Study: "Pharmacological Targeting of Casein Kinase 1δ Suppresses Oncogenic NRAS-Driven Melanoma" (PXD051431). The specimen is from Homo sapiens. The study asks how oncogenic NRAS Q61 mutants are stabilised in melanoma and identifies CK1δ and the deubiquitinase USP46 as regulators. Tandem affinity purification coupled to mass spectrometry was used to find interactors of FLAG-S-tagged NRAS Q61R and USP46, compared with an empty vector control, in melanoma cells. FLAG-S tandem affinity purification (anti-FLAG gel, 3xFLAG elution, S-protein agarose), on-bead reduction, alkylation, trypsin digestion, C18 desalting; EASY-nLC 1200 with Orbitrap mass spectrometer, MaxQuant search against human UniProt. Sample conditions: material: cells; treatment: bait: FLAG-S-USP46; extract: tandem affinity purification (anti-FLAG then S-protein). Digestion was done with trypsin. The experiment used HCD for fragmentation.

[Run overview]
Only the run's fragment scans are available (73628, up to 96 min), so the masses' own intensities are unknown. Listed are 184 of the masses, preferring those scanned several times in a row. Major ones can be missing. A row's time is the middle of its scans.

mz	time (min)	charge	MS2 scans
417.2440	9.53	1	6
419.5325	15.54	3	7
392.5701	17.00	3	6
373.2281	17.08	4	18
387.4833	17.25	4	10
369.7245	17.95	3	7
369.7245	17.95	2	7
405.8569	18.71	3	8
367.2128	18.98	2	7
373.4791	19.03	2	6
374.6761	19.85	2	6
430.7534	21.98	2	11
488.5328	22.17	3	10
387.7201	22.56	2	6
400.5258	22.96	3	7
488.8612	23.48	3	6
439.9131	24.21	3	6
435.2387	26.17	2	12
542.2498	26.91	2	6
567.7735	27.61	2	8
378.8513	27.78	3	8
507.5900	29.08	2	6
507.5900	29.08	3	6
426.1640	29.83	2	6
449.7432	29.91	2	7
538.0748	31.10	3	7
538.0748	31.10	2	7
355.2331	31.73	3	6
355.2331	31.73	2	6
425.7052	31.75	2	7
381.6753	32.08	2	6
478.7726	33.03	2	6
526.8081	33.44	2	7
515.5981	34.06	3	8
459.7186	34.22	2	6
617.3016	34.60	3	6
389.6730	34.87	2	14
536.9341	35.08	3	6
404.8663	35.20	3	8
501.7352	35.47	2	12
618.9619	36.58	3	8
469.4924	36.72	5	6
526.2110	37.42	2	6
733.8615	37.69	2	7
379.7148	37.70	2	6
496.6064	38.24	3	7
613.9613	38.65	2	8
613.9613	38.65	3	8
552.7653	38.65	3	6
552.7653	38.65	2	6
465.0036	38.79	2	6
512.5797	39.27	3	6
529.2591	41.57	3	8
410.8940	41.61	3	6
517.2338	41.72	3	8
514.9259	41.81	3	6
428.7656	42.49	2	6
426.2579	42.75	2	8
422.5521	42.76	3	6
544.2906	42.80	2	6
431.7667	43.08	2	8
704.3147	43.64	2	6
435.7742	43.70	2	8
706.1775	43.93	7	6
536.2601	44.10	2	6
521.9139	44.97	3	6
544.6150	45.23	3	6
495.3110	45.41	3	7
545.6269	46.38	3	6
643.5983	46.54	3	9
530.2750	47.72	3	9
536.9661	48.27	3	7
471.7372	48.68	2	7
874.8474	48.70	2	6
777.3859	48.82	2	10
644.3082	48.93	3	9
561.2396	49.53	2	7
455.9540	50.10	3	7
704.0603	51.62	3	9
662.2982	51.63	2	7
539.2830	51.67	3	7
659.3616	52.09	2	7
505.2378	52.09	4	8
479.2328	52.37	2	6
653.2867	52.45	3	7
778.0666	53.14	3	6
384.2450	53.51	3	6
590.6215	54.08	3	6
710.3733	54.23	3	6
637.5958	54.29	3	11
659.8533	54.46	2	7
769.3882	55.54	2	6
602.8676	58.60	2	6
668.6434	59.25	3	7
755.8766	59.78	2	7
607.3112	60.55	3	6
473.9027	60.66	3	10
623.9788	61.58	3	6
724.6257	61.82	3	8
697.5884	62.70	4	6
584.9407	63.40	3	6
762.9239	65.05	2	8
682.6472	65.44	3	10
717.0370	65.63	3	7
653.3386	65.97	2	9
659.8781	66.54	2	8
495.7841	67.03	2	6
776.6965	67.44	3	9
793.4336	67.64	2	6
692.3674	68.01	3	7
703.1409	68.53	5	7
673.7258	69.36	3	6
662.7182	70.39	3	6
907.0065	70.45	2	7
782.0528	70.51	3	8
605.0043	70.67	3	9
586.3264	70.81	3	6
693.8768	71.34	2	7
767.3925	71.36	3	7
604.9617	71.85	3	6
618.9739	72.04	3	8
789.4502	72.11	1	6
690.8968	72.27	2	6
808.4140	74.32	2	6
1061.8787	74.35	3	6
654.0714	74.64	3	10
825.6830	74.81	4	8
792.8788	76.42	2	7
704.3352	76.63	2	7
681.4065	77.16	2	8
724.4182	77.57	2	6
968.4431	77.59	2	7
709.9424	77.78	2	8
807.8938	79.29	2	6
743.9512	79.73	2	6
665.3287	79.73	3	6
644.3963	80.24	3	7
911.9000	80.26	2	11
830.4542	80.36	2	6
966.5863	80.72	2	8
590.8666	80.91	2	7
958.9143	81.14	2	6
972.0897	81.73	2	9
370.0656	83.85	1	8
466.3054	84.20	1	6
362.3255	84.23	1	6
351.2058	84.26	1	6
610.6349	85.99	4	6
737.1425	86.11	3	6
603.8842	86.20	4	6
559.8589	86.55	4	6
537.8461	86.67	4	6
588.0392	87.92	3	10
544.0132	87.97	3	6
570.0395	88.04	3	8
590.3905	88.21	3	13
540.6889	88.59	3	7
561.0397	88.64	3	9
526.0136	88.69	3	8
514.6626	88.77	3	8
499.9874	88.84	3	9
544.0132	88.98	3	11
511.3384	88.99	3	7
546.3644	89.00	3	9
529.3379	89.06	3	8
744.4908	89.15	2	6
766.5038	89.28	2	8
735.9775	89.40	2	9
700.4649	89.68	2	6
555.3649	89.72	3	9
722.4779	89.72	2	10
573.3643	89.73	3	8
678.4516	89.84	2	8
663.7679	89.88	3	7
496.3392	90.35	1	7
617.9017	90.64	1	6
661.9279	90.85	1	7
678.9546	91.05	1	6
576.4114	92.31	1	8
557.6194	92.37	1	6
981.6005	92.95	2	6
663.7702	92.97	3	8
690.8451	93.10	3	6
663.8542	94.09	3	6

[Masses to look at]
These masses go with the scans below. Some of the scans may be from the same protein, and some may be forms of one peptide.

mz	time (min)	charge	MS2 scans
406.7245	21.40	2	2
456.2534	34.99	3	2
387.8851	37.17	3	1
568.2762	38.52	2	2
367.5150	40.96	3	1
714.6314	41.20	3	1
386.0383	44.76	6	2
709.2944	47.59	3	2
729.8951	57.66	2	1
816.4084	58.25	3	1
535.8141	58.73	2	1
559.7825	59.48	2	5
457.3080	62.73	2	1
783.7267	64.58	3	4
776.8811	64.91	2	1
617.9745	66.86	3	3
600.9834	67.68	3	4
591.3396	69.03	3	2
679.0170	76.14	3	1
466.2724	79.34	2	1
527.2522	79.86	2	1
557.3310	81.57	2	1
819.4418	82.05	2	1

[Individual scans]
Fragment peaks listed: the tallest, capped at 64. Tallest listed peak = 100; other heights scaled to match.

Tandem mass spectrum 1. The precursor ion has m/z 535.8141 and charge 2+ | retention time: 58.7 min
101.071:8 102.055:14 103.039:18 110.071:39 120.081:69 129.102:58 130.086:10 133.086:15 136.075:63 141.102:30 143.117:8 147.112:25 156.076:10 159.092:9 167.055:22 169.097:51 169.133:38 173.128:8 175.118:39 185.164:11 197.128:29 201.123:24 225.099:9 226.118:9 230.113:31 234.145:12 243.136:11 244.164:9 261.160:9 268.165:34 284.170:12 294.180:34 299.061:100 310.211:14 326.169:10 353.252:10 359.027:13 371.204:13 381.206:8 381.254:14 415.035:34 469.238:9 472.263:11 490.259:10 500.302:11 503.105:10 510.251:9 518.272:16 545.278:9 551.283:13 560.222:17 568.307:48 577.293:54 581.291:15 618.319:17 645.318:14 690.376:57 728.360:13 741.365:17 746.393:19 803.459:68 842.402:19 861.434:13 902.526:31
What it could be:
#1 APVLLSSLDR (confidence 99%)
Protein: Prostaglandin F2 receptor negative regulator (PTGFRN, Q9P2B2)
Identified fragments:
- 141.102: a2
- 169.097: b2
- 175.118: y1
- 268.165: b3
- 310.211: internal PVL
- 490.259: y4
- 577.293: y5
- 690.376: y6
- 803.459: y7
- 902.526: y8
Probably mixed in: ARPFPDGLAEDIDKGEVSAR/4 at m/z 536.52, with b4 472.263, y6 618.319, b7 741.365, y8 861.434

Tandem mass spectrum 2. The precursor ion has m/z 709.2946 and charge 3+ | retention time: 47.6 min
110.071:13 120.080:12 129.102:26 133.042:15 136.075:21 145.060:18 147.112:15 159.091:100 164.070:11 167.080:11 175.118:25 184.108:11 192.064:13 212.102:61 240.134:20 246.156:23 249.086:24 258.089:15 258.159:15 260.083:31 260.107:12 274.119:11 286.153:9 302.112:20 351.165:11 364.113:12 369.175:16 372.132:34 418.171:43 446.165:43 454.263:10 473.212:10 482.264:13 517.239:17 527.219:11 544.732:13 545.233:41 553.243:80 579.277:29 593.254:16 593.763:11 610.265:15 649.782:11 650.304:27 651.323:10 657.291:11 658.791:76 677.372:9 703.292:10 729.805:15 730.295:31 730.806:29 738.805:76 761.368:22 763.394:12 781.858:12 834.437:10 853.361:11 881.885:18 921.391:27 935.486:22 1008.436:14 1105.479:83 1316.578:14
What it could be:
#1 (fo)-YGDGGSTFQSTTGHC(cam)VHMR (confidence 35%)
Protein: Heterogeneous nuclear ribonucleoprotein H (HNRNPH1, P31943), if the peptide is right
Identified fragments:
- 110.071: imm(H)
- 120.080: imm(F)
- 133.042: imm(C(cam))
- 136.075: imm(Y)
- 164.070: a1
- 175.118: y1
- 192.064: b1
- 249.086: b2
- 364.113: b3
- 593.254: y10(2+)
- 657.291: y11(2+)
- 703.292: parent-H2O(3+)
- 853.361: y15(2+)
- 881.885: y16(2+)

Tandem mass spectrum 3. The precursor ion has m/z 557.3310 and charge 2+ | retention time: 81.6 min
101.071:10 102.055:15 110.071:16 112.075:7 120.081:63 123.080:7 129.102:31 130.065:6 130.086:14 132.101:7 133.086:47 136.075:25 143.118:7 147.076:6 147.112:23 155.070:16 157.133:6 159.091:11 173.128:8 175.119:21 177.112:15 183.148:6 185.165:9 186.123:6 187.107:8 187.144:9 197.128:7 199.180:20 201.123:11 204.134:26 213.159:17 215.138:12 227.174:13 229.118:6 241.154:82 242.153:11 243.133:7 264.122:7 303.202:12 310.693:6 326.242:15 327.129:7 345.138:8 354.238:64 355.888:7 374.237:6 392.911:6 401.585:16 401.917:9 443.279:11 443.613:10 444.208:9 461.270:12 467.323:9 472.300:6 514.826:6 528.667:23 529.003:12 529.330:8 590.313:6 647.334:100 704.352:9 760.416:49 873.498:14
What it could be:
#1 (fo)-LVLLGESAVGK (confidence 90%)
Protein: Ras-related protein Rab-5C (RAB5C, P51148) (or a close relative)
Identified fragments:
- 102.055: imm(E)
- 129.102: y1-H2O
- 130.086: y1-NH3
- 147.112: y1
- 186.123: y2-H2O
- 187.107: y2-NH3
- 199.180: internal LL-CO
- 204.134: y2
- 213.159: a2
- 227.174: internal LL
- 241.154: b2
- 303.202: y3
- 326.242: a3
- 345.138: internal GESA
- 354.238: b3
- 374.237: y4
- 461.270: y5
- 467.323: b4
- 590.313: y6
- 647.334: y7
- 760.416: y8
- 873.498: y9

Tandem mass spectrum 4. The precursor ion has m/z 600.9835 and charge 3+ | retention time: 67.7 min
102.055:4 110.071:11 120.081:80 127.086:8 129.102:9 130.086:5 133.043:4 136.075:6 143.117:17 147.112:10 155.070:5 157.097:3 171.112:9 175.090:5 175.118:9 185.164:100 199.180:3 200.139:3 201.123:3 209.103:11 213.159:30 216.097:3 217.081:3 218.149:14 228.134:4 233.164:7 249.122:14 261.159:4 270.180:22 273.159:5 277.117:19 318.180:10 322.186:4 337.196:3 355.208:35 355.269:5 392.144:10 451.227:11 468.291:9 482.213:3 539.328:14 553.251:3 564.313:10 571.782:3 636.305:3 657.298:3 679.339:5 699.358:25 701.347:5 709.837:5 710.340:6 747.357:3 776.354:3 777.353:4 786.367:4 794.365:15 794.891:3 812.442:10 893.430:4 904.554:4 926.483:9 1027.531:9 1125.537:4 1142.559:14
What it could be:
#1 LVGLFEDTNLC(cam)AIHAK (confidence 99%)
Protein: Histone H3.2 (H3C15, Q71DI3) (or a close relative)
Identified fragments:
- 102.055: imm(E)
- 110.071: imm(H)
- 120.081: imm(F)
- 129.102: y1-H2O
- 130.086: y1-NH3
- 133.043: imm(C(cam))
- 143.117: internal GL-CO
- 147.112: y1
- 157.097: internal VG
- 171.112: internal GL
- 185.164: a2
- 200.139: y2-H2O
- 201.123: y2-NH3
- 209.103: internal HA
- 213.159: b2
- 216.097: internal TN
- 217.081: internal DT
- 218.149: y2
- 228.134: internal NL
- 233.164: internal LF-CO
- 249.122: internal FE-CO
- 261.159: internal LF
- 270.180: b3
- 277.117: internal FE
- 318.180: internal GLF
- 322.186: internal AIH
- 337.196: y3-H2O
- 355.208: y3
- 392.144: internal FED
- 468.291: y4
- 482.213: internal C(cam)AIH
- 539.328: y5
- 571.782: y10(2+)
- 636.305: y11(2+)
- 699.358: y6
- 709.837: y12(2+)
- 710.340: y12(2+)+i
- 794.891: y14(2+)
- 812.442: y7
- 926.483: y8
- 1027.531: y9
- 1125.537: y10-NH3
- 1142.559: y10

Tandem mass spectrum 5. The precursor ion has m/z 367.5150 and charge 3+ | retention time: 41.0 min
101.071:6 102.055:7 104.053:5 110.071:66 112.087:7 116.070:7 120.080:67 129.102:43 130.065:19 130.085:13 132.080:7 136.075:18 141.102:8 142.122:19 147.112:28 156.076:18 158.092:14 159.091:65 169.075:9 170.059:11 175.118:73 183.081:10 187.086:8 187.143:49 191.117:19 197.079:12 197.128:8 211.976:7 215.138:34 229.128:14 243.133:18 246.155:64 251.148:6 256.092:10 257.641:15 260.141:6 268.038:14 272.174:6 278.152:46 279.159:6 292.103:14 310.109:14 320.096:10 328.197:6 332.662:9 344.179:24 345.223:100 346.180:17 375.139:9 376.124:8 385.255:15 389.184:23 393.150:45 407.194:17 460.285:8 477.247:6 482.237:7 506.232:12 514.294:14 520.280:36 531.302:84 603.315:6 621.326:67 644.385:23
What it could be:
#1 M(ox)GDHLWVAR (confidence 99%)
Protein: Glutamine synthetase (GLUL, P15104)
Identified fragments:
- 104.053: imm(M)
- 110.071: imm(H)
- 112.087: imm(R-NH3)
- 158.092: y1-NH3
- 159.091: imm(W)
- 175.118: y1
- 229.128: y2-NH3
- 246.155: y2
- 256.092: b3-CH4SO
- 257.641: y4-NH3(2+)
- 328.197: y3-NH3
- 345.223: y3
- 346.180: parent-CH4SO(3+)
- 393.150: b4-CH4SO
- 477.247: y8(2+)
- 506.232: b5-CH4SO
- 531.302: y4
- 644.385: y5

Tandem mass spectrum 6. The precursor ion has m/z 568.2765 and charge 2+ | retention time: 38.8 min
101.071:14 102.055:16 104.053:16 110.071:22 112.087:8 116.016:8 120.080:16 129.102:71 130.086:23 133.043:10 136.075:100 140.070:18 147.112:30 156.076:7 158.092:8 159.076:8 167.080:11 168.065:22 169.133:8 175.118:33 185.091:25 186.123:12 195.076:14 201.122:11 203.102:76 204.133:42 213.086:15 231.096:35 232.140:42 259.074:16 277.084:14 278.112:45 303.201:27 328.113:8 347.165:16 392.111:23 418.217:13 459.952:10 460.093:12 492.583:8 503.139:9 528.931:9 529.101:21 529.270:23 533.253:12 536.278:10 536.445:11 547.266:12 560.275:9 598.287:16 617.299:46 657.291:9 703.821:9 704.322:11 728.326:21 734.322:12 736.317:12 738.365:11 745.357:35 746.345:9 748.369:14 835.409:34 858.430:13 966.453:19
What it could be:
#1 GGYLQGNVN(deam)GR (confidence 99%)
Protein: Cystine/glutamate transporter (SLC7A11, Q9UPY5)
Identified fragments:
- 101.071: imm(Q)
- 112.087: imm(R-NH3)
- 136.075: imm(Y)
- 158.092: y1-NH3
- 175.118: y1
- 232.140: y2
- 278.112: b3
- 347.165: y3
- 560.275: y5
- 617.299: y6
- 728.326: y7-NH3
- 745.357: y7
- 858.430: y8

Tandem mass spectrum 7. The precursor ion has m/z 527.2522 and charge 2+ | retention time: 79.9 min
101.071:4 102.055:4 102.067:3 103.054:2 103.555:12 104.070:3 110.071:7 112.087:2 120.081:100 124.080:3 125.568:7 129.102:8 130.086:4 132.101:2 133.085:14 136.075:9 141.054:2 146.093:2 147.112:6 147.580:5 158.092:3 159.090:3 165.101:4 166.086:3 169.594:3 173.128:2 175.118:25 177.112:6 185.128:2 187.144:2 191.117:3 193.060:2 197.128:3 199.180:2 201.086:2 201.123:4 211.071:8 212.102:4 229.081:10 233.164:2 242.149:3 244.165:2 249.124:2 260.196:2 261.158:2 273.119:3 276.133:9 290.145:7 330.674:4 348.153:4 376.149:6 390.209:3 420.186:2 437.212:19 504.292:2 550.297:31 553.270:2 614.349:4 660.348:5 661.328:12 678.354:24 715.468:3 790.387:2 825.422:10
What it could be:
#1 (fo)-EAFQLFDR (confidence 85%)
Protein: Myosin light polypeptide 6 (MYL6, P60660)
Identified fragments:
- 101.071: imm(Q)
- 102.055: imm(E)
- 112.087: imm(R-NH3)
- 120.081: imm(F)
- 158.092: y1-NH3
- 175.118: y1
- 201.086: a2
- 211.071: b2-H2O
- 229.081: b2
- 233.164: internal LF-CO
- 242.149: internal QL
- 261.158: internal LF
- 273.119: y2-NH3
- 276.133: internal FQ
- 290.145: y2
- 330.674: y5-H2O(2+)
- 348.153: a3
- 376.149: b3
- 420.186: y3-NH3
- 437.212: y3
- 550.297: y4
- 660.348: y5-H2O
- 661.328: y5-NH3
- 678.354: y5
- 825.422: y6

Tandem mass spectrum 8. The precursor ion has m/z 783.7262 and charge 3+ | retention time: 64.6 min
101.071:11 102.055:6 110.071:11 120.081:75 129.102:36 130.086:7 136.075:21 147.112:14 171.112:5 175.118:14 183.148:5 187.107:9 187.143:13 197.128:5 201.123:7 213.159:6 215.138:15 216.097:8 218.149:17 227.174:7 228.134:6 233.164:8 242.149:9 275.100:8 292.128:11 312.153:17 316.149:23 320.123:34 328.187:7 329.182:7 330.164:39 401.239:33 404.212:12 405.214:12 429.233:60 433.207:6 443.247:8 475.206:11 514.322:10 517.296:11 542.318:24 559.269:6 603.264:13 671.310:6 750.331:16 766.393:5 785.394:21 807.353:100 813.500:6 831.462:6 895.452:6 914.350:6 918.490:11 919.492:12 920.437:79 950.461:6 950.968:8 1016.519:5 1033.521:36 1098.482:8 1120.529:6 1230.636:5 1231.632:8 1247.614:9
What it could be:
#1 N(deam)GFIQSLKDDPSQSTNVLGEAK (confidence 90%)
Protein: Immunoglobulin G-binding protein A (spa, P38507, Staphylococcus aureus), a common contaminant
Identified fragments:
- 101.071: imm(Q)
- 102.055: imm(E)
- 120.081: imm(F)
- 129.102: y1-H2O
- 130.086: y1-NH3
- 147.112: y1
- 201.123: y2-NH3
- 218.149: y2
- 292.128: a3
- 320.123: b3
- 329.182: y3-H2O
- 330.164: y3-NH3
- 404.212: y4
- 405.214: a4
- 433.207: b4
- 517.296: y5
- 831.462: y8
- 918.490: y9
- 919.492: y9+i
- 950.461: y18-NH3(2+)
- 950.968: y18-NH3(2+)+i
- 1230.636: y12

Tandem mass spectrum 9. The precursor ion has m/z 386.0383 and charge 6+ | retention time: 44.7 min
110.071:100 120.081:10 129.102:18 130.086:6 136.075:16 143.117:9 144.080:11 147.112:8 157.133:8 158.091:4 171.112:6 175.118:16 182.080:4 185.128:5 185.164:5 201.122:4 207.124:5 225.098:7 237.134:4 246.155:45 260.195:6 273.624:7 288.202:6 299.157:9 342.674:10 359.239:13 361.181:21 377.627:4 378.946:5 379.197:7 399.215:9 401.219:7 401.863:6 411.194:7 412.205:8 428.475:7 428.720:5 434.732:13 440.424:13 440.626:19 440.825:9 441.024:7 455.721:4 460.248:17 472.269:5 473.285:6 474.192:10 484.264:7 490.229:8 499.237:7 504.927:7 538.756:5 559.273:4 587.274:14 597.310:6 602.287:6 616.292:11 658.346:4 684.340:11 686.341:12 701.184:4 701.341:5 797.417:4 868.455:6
What it could be:
#1 LDRDSLVHSSPHVALSHVDAR (confidence 99%)
Protein: Prostaglandin F2 receptor negative regulator (PTGFRN, Q9P2B2)
Identified fragments:
- 110.071: imm(H)
- 143.117: internal VA-CO
- 157.133: internal AL-CO
- 158.091: y1-NH3
- 171.112: internal VA
- 175.118: y1
- 185.128: internal AL
- 201.122: a2
- 225.098: internal HS
- 237.134: internal VH
- 246.155: y2
- 299.157: y5(2+)
- 342.674: y6(2+)
- 361.181: y3
- 399.215: y7(2+)
- 401.219: y11(3+)
- 411.194: internal VHSS
- 434.732: y8(2+)
- 460.248: y4
- 474.192: internal DRDS
- 484.264: y9(2+)
- 504.927: y14(3+)
- 587.274: b5
- 597.310: y5
- 684.340: y6
- 797.417: y7
- 868.455: y8

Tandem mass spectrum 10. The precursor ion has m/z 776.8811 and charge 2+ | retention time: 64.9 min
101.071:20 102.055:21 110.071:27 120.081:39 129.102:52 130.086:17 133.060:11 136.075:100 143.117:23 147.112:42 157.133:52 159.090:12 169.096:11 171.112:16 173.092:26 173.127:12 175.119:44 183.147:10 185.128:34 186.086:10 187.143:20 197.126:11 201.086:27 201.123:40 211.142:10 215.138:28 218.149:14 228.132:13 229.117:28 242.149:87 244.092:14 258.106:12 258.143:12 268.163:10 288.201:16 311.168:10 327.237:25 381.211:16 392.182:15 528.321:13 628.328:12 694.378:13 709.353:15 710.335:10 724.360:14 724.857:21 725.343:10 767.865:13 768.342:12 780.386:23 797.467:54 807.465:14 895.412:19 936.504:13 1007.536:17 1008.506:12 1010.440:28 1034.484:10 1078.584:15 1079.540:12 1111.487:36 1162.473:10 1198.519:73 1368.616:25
What it could be:
#1 ALGLSTDDAYEELR (confidence 99%)
Protein: Protein TASOR (TASOR, Q9UK61)
Identified fragments:
- 102.055: imm(E)
- 136.075: imm(Y)
- 157.133: a2
- 175.119: y1
- 185.128: b2
- 242.149: b3
- 258.143: internal GLS
- 288.201: y2
- 709.353: y5
- 767.865: parent-H2O(2+)
- 780.386: y6
- 895.412: y7
- 1010.440: y8
- 1111.487: y9
- 1198.519: y10
- 1368.616: y12

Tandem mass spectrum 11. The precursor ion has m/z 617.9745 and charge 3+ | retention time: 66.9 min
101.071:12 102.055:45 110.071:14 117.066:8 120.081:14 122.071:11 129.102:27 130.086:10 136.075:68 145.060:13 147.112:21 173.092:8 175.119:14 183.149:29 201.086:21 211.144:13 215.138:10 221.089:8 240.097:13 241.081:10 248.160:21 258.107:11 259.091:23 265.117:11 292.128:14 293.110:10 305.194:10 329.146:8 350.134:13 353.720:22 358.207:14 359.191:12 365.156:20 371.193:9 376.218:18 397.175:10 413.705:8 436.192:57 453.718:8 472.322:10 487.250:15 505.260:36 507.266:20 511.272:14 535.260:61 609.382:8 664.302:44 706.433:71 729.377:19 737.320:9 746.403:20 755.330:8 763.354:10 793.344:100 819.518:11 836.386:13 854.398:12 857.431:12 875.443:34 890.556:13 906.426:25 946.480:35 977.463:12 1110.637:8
What it could be: no reliable match

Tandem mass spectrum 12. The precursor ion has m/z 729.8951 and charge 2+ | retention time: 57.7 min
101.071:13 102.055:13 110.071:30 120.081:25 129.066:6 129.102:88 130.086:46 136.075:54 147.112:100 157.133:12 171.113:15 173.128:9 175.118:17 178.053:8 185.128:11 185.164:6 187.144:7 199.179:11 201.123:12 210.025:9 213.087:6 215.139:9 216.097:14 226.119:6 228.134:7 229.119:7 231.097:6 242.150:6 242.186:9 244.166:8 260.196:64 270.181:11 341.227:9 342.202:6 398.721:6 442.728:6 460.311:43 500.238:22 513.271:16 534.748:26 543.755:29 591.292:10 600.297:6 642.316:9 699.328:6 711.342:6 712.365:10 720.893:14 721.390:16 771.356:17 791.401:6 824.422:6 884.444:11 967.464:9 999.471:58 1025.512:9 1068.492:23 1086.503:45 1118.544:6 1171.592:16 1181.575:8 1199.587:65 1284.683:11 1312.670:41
What it could be:
#1 AIRGDEELDSLIK (confidence 99%)
Protein: Histone H2A.Z (H2AZ1, P0C0S5) (or a close relative)
Identified fragments:
- 102.055: imm(E)
- 129.102: y1-H2O
- 130.086: y1-NH3
- 147.112: y1
- 157.133: a2
- 173.128: internal SL-CO
- 185.128: b2
- 201.123: internal SL
- 229.119: internal LD
- 242.186: y2-H2O
- 260.196: y2
- 341.227: b3
- 442.728: b8(2+)
- 460.311: y4
- 500.238: b9(2+)
- 513.271: b5
- 534.748: b10-H2O(2+)
- 543.755: b10(2+)
- 591.292: b11-H2O(2+)
- 600.297: b11(2+)
- 642.316: b6
- 771.356: b7
- 884.444: b8
- 999.471: b9
- 1068.492: b10-H2O
- 1086.503: b10
- 1118.544: y10
- 1171.592: a11
- 1181.575: b11-H2O
- 1199.587: b11
- 1284.683: a12
- 1312.670: b12

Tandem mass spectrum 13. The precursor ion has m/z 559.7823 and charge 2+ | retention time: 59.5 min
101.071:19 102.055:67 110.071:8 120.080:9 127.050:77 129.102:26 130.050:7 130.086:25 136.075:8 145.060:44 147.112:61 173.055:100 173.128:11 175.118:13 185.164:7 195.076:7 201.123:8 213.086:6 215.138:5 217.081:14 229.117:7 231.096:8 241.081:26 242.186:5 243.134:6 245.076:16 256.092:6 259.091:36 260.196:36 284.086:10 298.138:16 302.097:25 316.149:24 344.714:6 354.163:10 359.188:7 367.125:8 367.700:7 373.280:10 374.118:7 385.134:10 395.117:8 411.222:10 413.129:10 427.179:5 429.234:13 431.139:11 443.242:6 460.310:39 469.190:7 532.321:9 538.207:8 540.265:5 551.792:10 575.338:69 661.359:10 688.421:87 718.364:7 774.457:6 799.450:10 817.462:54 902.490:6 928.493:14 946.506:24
Compared with scan 12, the neutral mass is about 340.23 Da lighter. Shared peaks include that scan's y1, y2 and y4. Shifted by that mass: that scan's b6 to 302.097 (b3 here), b7 to 431.139 (b4 here).
What it could be:
#1 GDEELDSLIK (confidence 99%)
Protein: Histone H2A.Z (H2AZ1, P0C0S5) (or a close relative)
Identified fragments:
- 102.055: imm(E)
- 129.102: y1-H2O
- 130.086: y1-NH3
- 145.060: a2
- 147.112: y1
- 173.055: b2
- 173.128: internal SL-CO
- 201.123: internal SL
- 215.138: internal EL-CO
- 217.081: internal DE-CO
- 229.117: internal LD
- 231.096: internal EE-CO
- 241.081: internal EE-H2O
- 242.186: y2-H2O
- 243.134: internal EL
- 245.076: internal DE
- 259.091: internal EE
- 260.196: y2
- 284.086: b3-H2O
- 298.138: internal LDS-H2O
- 302.097: b3
- 316.149: internal LDS
- 344.714: y6(2+)
- 373.280: y3
- 374.118: internal DEE
- 413.129: b4-H2O
- 429.234: internal LDSL
- 431.139: b4
- 460.310: y4
- 575.338: y5
- 688.421: y6
- 799.450: y7-H2O
- 817.462: y7
- 928.493: y8-H2O
- 946.506: y8

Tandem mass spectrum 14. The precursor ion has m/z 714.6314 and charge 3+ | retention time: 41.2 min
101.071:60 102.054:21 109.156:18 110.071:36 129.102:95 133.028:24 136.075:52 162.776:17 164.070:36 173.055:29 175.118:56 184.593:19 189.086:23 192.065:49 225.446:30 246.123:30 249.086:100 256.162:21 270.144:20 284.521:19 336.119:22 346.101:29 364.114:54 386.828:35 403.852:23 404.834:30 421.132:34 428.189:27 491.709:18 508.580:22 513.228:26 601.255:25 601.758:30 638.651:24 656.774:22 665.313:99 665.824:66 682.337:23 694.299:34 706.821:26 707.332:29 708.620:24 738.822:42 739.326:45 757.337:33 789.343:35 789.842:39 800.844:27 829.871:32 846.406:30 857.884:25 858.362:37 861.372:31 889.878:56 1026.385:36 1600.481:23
What it could be:
#1 (fo)-YGDGGSTFQSTTGHC(cam)VHM(ox)R (confidence 85%)
Protein: Heterogeneous nuclear ribonucleoprotein H (HNRNPH1, P31943)
Identified fragments:
- 101.071: imm(Q)
- 110.071: imm(H)
- 136.075: imm(Y)
- 164.070: a1
- 175.118: y1
- 192.065: b1
- 249.086: b2
- 336.119: a3
- 346.101: b3-H2O
- 364.114: b3
- 421.132: b4
- 428.189: y6(2+)
- 601.255: y10(2+)
- 601.758: y10(2+)+i
- 656.774: y11-NH3(2+)
- 706.821: y12-CH4SO(2+)
- 708.620: parent-H2O(3+)
- 738.822: y12(2+)
- 739.326: y12(2+)+i
- 789.343: y13(2+)
- 789.842: y13(2+)+i
- 857.884: y16-CH4SO(2+)
- 861.372: y15(2+)
- 889.878: y16(2+)

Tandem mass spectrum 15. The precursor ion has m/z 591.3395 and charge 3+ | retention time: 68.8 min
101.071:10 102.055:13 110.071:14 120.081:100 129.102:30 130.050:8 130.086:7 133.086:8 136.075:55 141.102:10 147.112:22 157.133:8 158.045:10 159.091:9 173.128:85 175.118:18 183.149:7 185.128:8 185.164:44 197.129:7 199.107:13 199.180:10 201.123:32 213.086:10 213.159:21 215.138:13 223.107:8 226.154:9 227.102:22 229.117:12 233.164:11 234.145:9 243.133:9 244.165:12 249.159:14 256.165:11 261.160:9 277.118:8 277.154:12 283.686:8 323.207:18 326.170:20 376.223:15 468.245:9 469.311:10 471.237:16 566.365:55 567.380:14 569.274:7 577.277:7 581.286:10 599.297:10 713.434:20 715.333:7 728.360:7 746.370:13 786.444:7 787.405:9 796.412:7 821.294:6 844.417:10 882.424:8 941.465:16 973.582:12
What it could be:
#1 TVPEVSSVFIFPPKPK (confidence 90%)
Identified fragments:
- 102.055: imm(E)
- 120.081: imm(F)
- 129.102: y1-H2O
- 130.086: y1-NH3
- 147.112: y1
- 173.128: a2
- 201.123: b2
- 226.154: y2-H2O
- 244.165: y2
- 283.686: y5(2+)
- 323.207: internal PPK
- 326.170: internal VPE
- 469.311: y4
- 566.365: y5
- 713.434: y6
- 786.444: y14(2+)
- 973.582: y8

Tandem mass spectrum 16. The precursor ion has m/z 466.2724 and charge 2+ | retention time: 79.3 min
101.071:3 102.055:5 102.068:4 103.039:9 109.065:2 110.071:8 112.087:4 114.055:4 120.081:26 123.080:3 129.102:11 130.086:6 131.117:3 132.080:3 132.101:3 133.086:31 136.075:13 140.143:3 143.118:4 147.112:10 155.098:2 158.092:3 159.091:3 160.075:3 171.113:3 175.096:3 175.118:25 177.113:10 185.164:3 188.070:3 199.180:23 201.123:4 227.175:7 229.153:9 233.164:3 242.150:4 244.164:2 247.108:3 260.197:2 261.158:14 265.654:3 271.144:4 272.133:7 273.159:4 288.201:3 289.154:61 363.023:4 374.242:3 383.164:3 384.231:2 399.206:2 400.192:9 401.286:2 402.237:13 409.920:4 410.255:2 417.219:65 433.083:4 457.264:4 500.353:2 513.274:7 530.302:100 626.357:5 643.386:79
What it could be:
#1 (fo)-FILIQNR (confidence 90%)
Protein: AP-2 complex subunit sigma (AP2S1, P53680)
Identified fragments:
- 101.071: imm(Q)
- 112.087: imm(R-NH3)
- 120.081: imm(F)
- 158.092: y1-NH3
- 175.118: y1
- 199.180: internal IL-CO
- 227.175: internal IL
- 242.150: internal IQ
- 261.158: a2
- 265.654: y4(2+)
- 271.144: b2-H2O
- 272.133: y2-NH3
- 289.154: b2
- 374.242: a3
- 384.231: b3-H2O
- 399.206: y3-H2O
- 400.192: y3-NH3
- 402.237: b3
- 417.219: y3
- 457.264: parent-H2O(2+)
- 513.274: y4-NH3
- 530.302: y4
- 626.357: b5-NH3

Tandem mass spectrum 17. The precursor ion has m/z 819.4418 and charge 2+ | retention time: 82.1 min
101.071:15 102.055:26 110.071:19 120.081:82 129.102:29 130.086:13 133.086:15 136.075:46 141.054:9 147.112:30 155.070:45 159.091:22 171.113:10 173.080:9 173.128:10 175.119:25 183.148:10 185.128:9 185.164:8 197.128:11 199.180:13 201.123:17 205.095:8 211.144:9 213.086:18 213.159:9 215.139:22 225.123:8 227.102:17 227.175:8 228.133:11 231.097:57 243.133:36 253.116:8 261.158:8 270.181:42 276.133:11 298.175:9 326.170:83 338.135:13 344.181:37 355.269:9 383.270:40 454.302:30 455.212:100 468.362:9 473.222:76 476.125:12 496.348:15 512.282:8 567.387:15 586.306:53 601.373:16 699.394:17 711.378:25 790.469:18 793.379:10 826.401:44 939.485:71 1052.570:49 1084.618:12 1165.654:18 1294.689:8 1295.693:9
What it could be:
#1 (fo)-TLTELILDAQEHVK (confidence 85%)
Protein: Nucleolar transcription factor 1 (UBTF, P17480)
Identified fragments:
- 101.071: imm(Q)
- 102.055: a1
- 110.071: imm(H)
- 129.102: y1-H2O
- 130.086: y1-NH3
- 147.112: y1
- 199.180: internal LI-CO
- 213.086: internal TE-H2O
- 215.139: a2
- 225.123: b2-H2O
- 227.175: internal LI
- 231.097: internal TE
- 243.133: b2
- 326.170: b3-H2O
- 344.181: b3
- 455.212: b4-H2O
- 473.222: b4
- 512.282: y4
- 586.306: b5
- 699.394: b6
- 711.378: y6
- 826.401: y7
- 939.485: y8
- 1052.570: y9
- 1165.654: y10
- 1294.689: y11
- 1295.693: y11+i

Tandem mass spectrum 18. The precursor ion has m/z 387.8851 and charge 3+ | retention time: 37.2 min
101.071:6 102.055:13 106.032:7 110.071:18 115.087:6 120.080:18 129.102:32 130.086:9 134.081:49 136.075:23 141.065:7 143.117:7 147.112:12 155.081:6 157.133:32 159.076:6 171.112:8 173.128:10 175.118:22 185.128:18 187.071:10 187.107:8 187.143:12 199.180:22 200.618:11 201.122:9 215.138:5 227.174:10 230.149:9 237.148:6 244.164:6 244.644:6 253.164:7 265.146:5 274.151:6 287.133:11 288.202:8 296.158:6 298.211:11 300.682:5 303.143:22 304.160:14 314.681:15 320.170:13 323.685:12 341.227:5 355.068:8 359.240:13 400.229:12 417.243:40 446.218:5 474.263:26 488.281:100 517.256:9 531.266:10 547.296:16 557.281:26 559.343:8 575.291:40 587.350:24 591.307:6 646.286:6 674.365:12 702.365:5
What it could be:
#1 YRPGTVALRE (confidence 99%)
Protein: Histone H3.2 (H3C15, Q71DI3) (or a close relative)
Identified fragments:
- 102.055: imm(E)
- 136.075: imm(Y)
- 244.644: y4(2+)
- 287.133: y2-NH3
- 303.143: b2-NH3
- 304.160: y2
- 320.170: b2
- 341.227: internal ALR
- 417.243: y3
- 488.281: y4
- 547.296: a5
- 557.281: b5-H2O
- 575.291: b5
- 587.350: y5
- 674.365: b6

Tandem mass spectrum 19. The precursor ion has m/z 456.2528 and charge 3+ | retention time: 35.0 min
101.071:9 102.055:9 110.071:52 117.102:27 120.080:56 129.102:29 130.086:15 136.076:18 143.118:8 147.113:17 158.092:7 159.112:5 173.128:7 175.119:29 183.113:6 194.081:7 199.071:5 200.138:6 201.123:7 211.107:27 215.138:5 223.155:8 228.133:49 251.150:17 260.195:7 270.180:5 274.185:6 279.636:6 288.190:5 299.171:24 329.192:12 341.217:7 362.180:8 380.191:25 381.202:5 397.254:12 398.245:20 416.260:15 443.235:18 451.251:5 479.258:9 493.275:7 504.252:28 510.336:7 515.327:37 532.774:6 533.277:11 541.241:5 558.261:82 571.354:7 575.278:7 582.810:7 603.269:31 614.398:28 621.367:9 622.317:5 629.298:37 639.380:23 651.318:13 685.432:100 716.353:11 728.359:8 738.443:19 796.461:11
What it could be:
#1 RTANDAVELHIK (confidence 99%)
Protein: Prostaglandin F2 receptor negative regulator (PTGFRN, Q9P2B2)
Identified fragments:
- 102.055: imm(E)
- 110.071: imm(H)
- 129.102: y1-H2O
- 130.086: y1-NH3
- 147.113: y1
- 260.195: y2
- 279.636: b5(2+)
- 329.192: b3
- 362.180: internal ELH-H2O
- 380.191: internal ELH
- 397.254: y3
- 443.235: b4
- 479.258: internal VELH
- 493.275: internal ELHI
- 510.336: y4
- 541.241: b5-NH3
- 558.261: b5
- 621.367: y5-H2O
- 629.298: b6
- 639.380: y5
- 728.359: b7
- 738.443: y6

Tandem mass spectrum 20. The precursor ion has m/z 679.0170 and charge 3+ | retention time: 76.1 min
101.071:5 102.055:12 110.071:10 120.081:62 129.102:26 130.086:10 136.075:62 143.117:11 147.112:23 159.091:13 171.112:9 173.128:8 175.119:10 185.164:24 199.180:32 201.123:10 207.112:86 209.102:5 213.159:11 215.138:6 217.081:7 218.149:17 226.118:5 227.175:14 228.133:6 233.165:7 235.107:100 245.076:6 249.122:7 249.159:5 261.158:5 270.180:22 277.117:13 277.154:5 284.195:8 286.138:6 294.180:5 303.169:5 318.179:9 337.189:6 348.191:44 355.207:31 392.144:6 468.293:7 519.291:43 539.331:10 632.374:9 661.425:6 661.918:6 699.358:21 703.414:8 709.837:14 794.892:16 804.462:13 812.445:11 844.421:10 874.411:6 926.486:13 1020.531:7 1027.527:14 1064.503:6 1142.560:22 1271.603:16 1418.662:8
Against scan 4, this peptide measures about 234.10 Da heavier. The peaks in common include scan 4's y5, y6, y7, y8, y9, y10, y12(2+) and y14(2+).
What it could be:
#1 AYLVGLFEDTNLC(cam)AIHAK (confidence 99%)
Protein: Histone H3.2 (H3C15, Q71DI3) (or a close relative)
Identified fragments:
- 102.055: imm(E)
- 110.071: imm(H)
- 120.081: imm(F)
- 129.102: y1-H2O
- 130.086: y1-NH3
- 136.075: imm(Y)
- 143.117: internal GL-CO
- 147.112: y1
- 171.112: internal GL
- 185.164: internal LV-CO
- 201.123: y2-NH3
- 207.112: a2
- 209.102: internal HA
- 213.159: internal LV
- 217.081: internal DT
- 218.149: y2
- 228.133: internal NL
- 233.165: internal LF-CO
- 235.107: b2
- 245.076: internal ED
- 249.122: internal FE-CO
- 249.159: internal YL-CO
- 261.158: internal LF
- 270.180: internal LVG
- 277.117: internal FE
- 277.154: internal YL
- 318.179: internal GLF
- 348.191: b3
- 355.207: y3
- 392.144: internal FED
- 468.293: y4
- 539.331: y5
- 699.358: y6
- 709.837: y12(2+)
- 794.892: y14(2+)
- 812.445: y7
- 844.421: y15(2+)
- 926.486: y8
- 1027.527: y9
- 1142.560: y10
- 1271.603: y11
- 1418.662: y12

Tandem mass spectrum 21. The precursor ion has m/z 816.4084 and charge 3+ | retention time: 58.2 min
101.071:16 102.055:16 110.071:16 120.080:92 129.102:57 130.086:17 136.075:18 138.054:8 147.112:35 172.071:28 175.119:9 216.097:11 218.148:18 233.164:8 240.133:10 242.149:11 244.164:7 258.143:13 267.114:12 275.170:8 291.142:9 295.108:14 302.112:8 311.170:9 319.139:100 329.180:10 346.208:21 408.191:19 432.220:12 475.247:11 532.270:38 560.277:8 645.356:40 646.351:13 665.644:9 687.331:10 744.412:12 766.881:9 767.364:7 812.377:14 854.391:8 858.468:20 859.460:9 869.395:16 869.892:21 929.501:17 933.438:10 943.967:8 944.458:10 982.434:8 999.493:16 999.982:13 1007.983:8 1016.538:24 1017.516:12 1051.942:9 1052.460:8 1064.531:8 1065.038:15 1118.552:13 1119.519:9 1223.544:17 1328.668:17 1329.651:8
What it could be:
#1 NGFIQSLKDDPSQSANVLGEAQK isolated at M+1 (confidence 40%)
#2 NGFIQSLKDDPSQ(deam)SANVLGEAQK (confidence 30%)
#3 NGFIQ(deam)SLKDDPSQSANVLGEAQK (confidence 10%)
Protein: Immunoglobulin G-binding protein A (spa, P38507, Staphylococcus aureus), a common contaminant
Identified fragments (best match):
- 101.071: imm(Q)
- 102.055: imm(E)
- 120.080: imm(F)
- 129.102: y1-H2O
- 130.086: y1-NH3
- 147.112: y1
- 172.071: b2
- 216.097: internal QS
- 242.149: internal IQ
- 258.143: y2-NH3
- 275.170: y2
- 291.142: a3
- 302.112: b3-NH3
- 319.139: b3
- 329.180: y3-NH3
- 346.208: y3
- 432.220: b4
- 475.247: y4
- 532.270: y5
- 560.277: b5
- 645.356: y6
- 744.412: y7
- 858.468: y8
- 929.501: y9
- 943.967: y18(2+)
- 999.493: y10-NH3
- 1016.538: y10
- 1064.531: y20(2+)
- 1065.038: y20(2+)+i
- 1118.552: b10
- 1328.668: y13

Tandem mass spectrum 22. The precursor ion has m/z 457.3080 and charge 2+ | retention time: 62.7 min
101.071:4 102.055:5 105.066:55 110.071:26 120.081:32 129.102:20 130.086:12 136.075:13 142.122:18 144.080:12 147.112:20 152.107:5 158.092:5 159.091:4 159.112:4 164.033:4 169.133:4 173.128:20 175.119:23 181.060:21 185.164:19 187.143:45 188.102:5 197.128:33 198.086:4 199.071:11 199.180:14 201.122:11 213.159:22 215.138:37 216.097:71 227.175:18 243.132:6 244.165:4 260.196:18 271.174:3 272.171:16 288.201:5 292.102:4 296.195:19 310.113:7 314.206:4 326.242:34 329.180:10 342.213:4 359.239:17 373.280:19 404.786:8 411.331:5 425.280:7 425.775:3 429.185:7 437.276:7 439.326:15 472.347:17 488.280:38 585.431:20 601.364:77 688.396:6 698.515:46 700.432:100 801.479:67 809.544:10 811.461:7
What it could be:
#1 SQLIVLLK (confidence 99%)
Protein: H(+)/Cl(-) exchange transporter 7 (CLCN7, P51798)
Identified fragments:
- 101.071: imm(Q)
- 129.102: y1-H2O
- 130.086: y1-NH3
- 147.112: y1
- 188.102: a2
- 198.086: b2-H2O
- 199.071: b2-NH3
- 216.097: b2
- 260.196: y2
- 326.242: internal LIV
- 329.180: b3
- 373.280: y3
- 439.326: internal LIVL
- 472.347: y4
- 585.431: y5
- 698.515: y6
- 809.544: y7-NH3

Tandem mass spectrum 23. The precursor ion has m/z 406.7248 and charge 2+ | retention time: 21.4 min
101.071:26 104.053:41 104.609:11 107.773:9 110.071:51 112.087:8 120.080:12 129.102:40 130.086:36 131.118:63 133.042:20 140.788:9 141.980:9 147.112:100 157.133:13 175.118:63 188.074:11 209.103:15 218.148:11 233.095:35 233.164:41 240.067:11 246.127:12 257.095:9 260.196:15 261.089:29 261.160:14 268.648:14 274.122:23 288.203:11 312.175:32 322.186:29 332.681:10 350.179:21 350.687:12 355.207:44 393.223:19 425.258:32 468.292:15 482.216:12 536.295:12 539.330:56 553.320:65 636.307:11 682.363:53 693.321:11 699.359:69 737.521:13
Compared with scan 4, this peptide measures about 988.49 Da lighter. Recurring here: that scan's y1, y2, y3, y4, y5 and y6.
What it could be:
#1 LC(cam)AIHAK (confidence 99%)
Protein: Histone H3.2 (H3C15, Q71DI3) (or a close relative)
Identified fragments:
- 110.071: imm(H)
- 129.102: y1-H2O
- 130.086: y1-NH3
- 133.042: imm(C(cam))
- 147.112: y1
- 218.148: y2
- 246.127: a2
- 274.122: b2
- 322.186: internal AIH
- 350.179: y6(2+)
- 355.207: y3
- 393.223: internal AIHA
- 468.292: y4
- 482.216: internal C(cam)AIH
- 539.330: y5
- 699.359: y6

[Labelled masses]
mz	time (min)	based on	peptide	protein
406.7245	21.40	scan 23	LC(cam)AIHAK	H3C15 (or a close relative)
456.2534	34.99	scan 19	RTANDAVELHIK	PTGFRN
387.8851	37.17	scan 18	YRPGTVALRE	H3C15 (or a close relative)
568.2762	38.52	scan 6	GGYLQGNVN(deam)GR	SLC7A11
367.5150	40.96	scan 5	M(ox)GDHLWVAR	GLUL
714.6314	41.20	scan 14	(fo)-YGDGGSTFQSTTGHC(cam)VHM(ox)R	HNRNPH1
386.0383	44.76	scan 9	LDRDSLVHSSPHVALSHVDAR	PTGFRN
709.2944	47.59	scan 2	(fo)-YGDGGSTFQSTTGHC(cam)VHMR (only a guess)	HNRNPH1, if the peptide is right
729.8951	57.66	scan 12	AIRGDEELDSLIK	H2AZ1 (or a close relative)
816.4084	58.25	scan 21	NGFIQSLKDDPSQSANVLGEAQK isolated at M+1 (modification uncertain)	spa of Staphylococcus aureus, a contaminant
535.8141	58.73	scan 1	APVLLSSLDR	PTGFRN
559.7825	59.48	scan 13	GDEELDSLIK	H2AZ1 (or a close relative)
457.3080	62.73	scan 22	SQLIVLLK	CLCN7
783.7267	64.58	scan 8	N(deam)GFIQSLKDDPSQSTNVLGEAK	spa of Staphylococcus aureus, a contaminant
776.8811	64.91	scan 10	ALGLSTDDAYEELR	TASOR
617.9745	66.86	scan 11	unassigned	-
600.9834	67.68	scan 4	LVGLFEDTNLC(cam)AIHAK	H3C15 (or a close relative)
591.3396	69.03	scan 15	TVPEVSSVFIFPPKPK	-
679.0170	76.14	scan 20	AYLVGLFEDTNLC(cam)AIHAK	H3C15 (or a close relative)
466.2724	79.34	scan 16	(fo)-FILIQNR	AP2S1
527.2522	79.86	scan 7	(fo)-EAFQLFDR	MYL6
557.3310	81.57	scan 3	(fo)-LVLLGESAVGK	RAB5C (or a close relative)
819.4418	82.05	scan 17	(fo)-TLTELILDAQEHVK	UBTF

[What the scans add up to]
- Scans 1, 9 and 19: 3 peptides of Prostaglandin F2 receptor negative regulator (PTGFRN, Q9P2B2). These scans cover residues 96-107, 334-354 and 742-751 of its 879 residues.
- Scans 4, 18, 20 and 23: 4 peptides of Histone H3.2 (H3C15, Q71DI3). These scans cover residues 42-51 and 99-116 of its 136 residues. Each could also come from a close relative.
- Scans 8 and 21: 2 peptides of Immunoglobulin G-binding protein A (spa, P38507, Staphylococcus aureus), a common contaminant. These scans cover residues 62-84 and 123-144 of its 508 residues.
- Scans 12 and 13: 2 peptides of Histone H2A.Z (H2AZ1, P0C0S5). These scans cover residues 90-102 of its 128 residues. Each could also come from a close relative.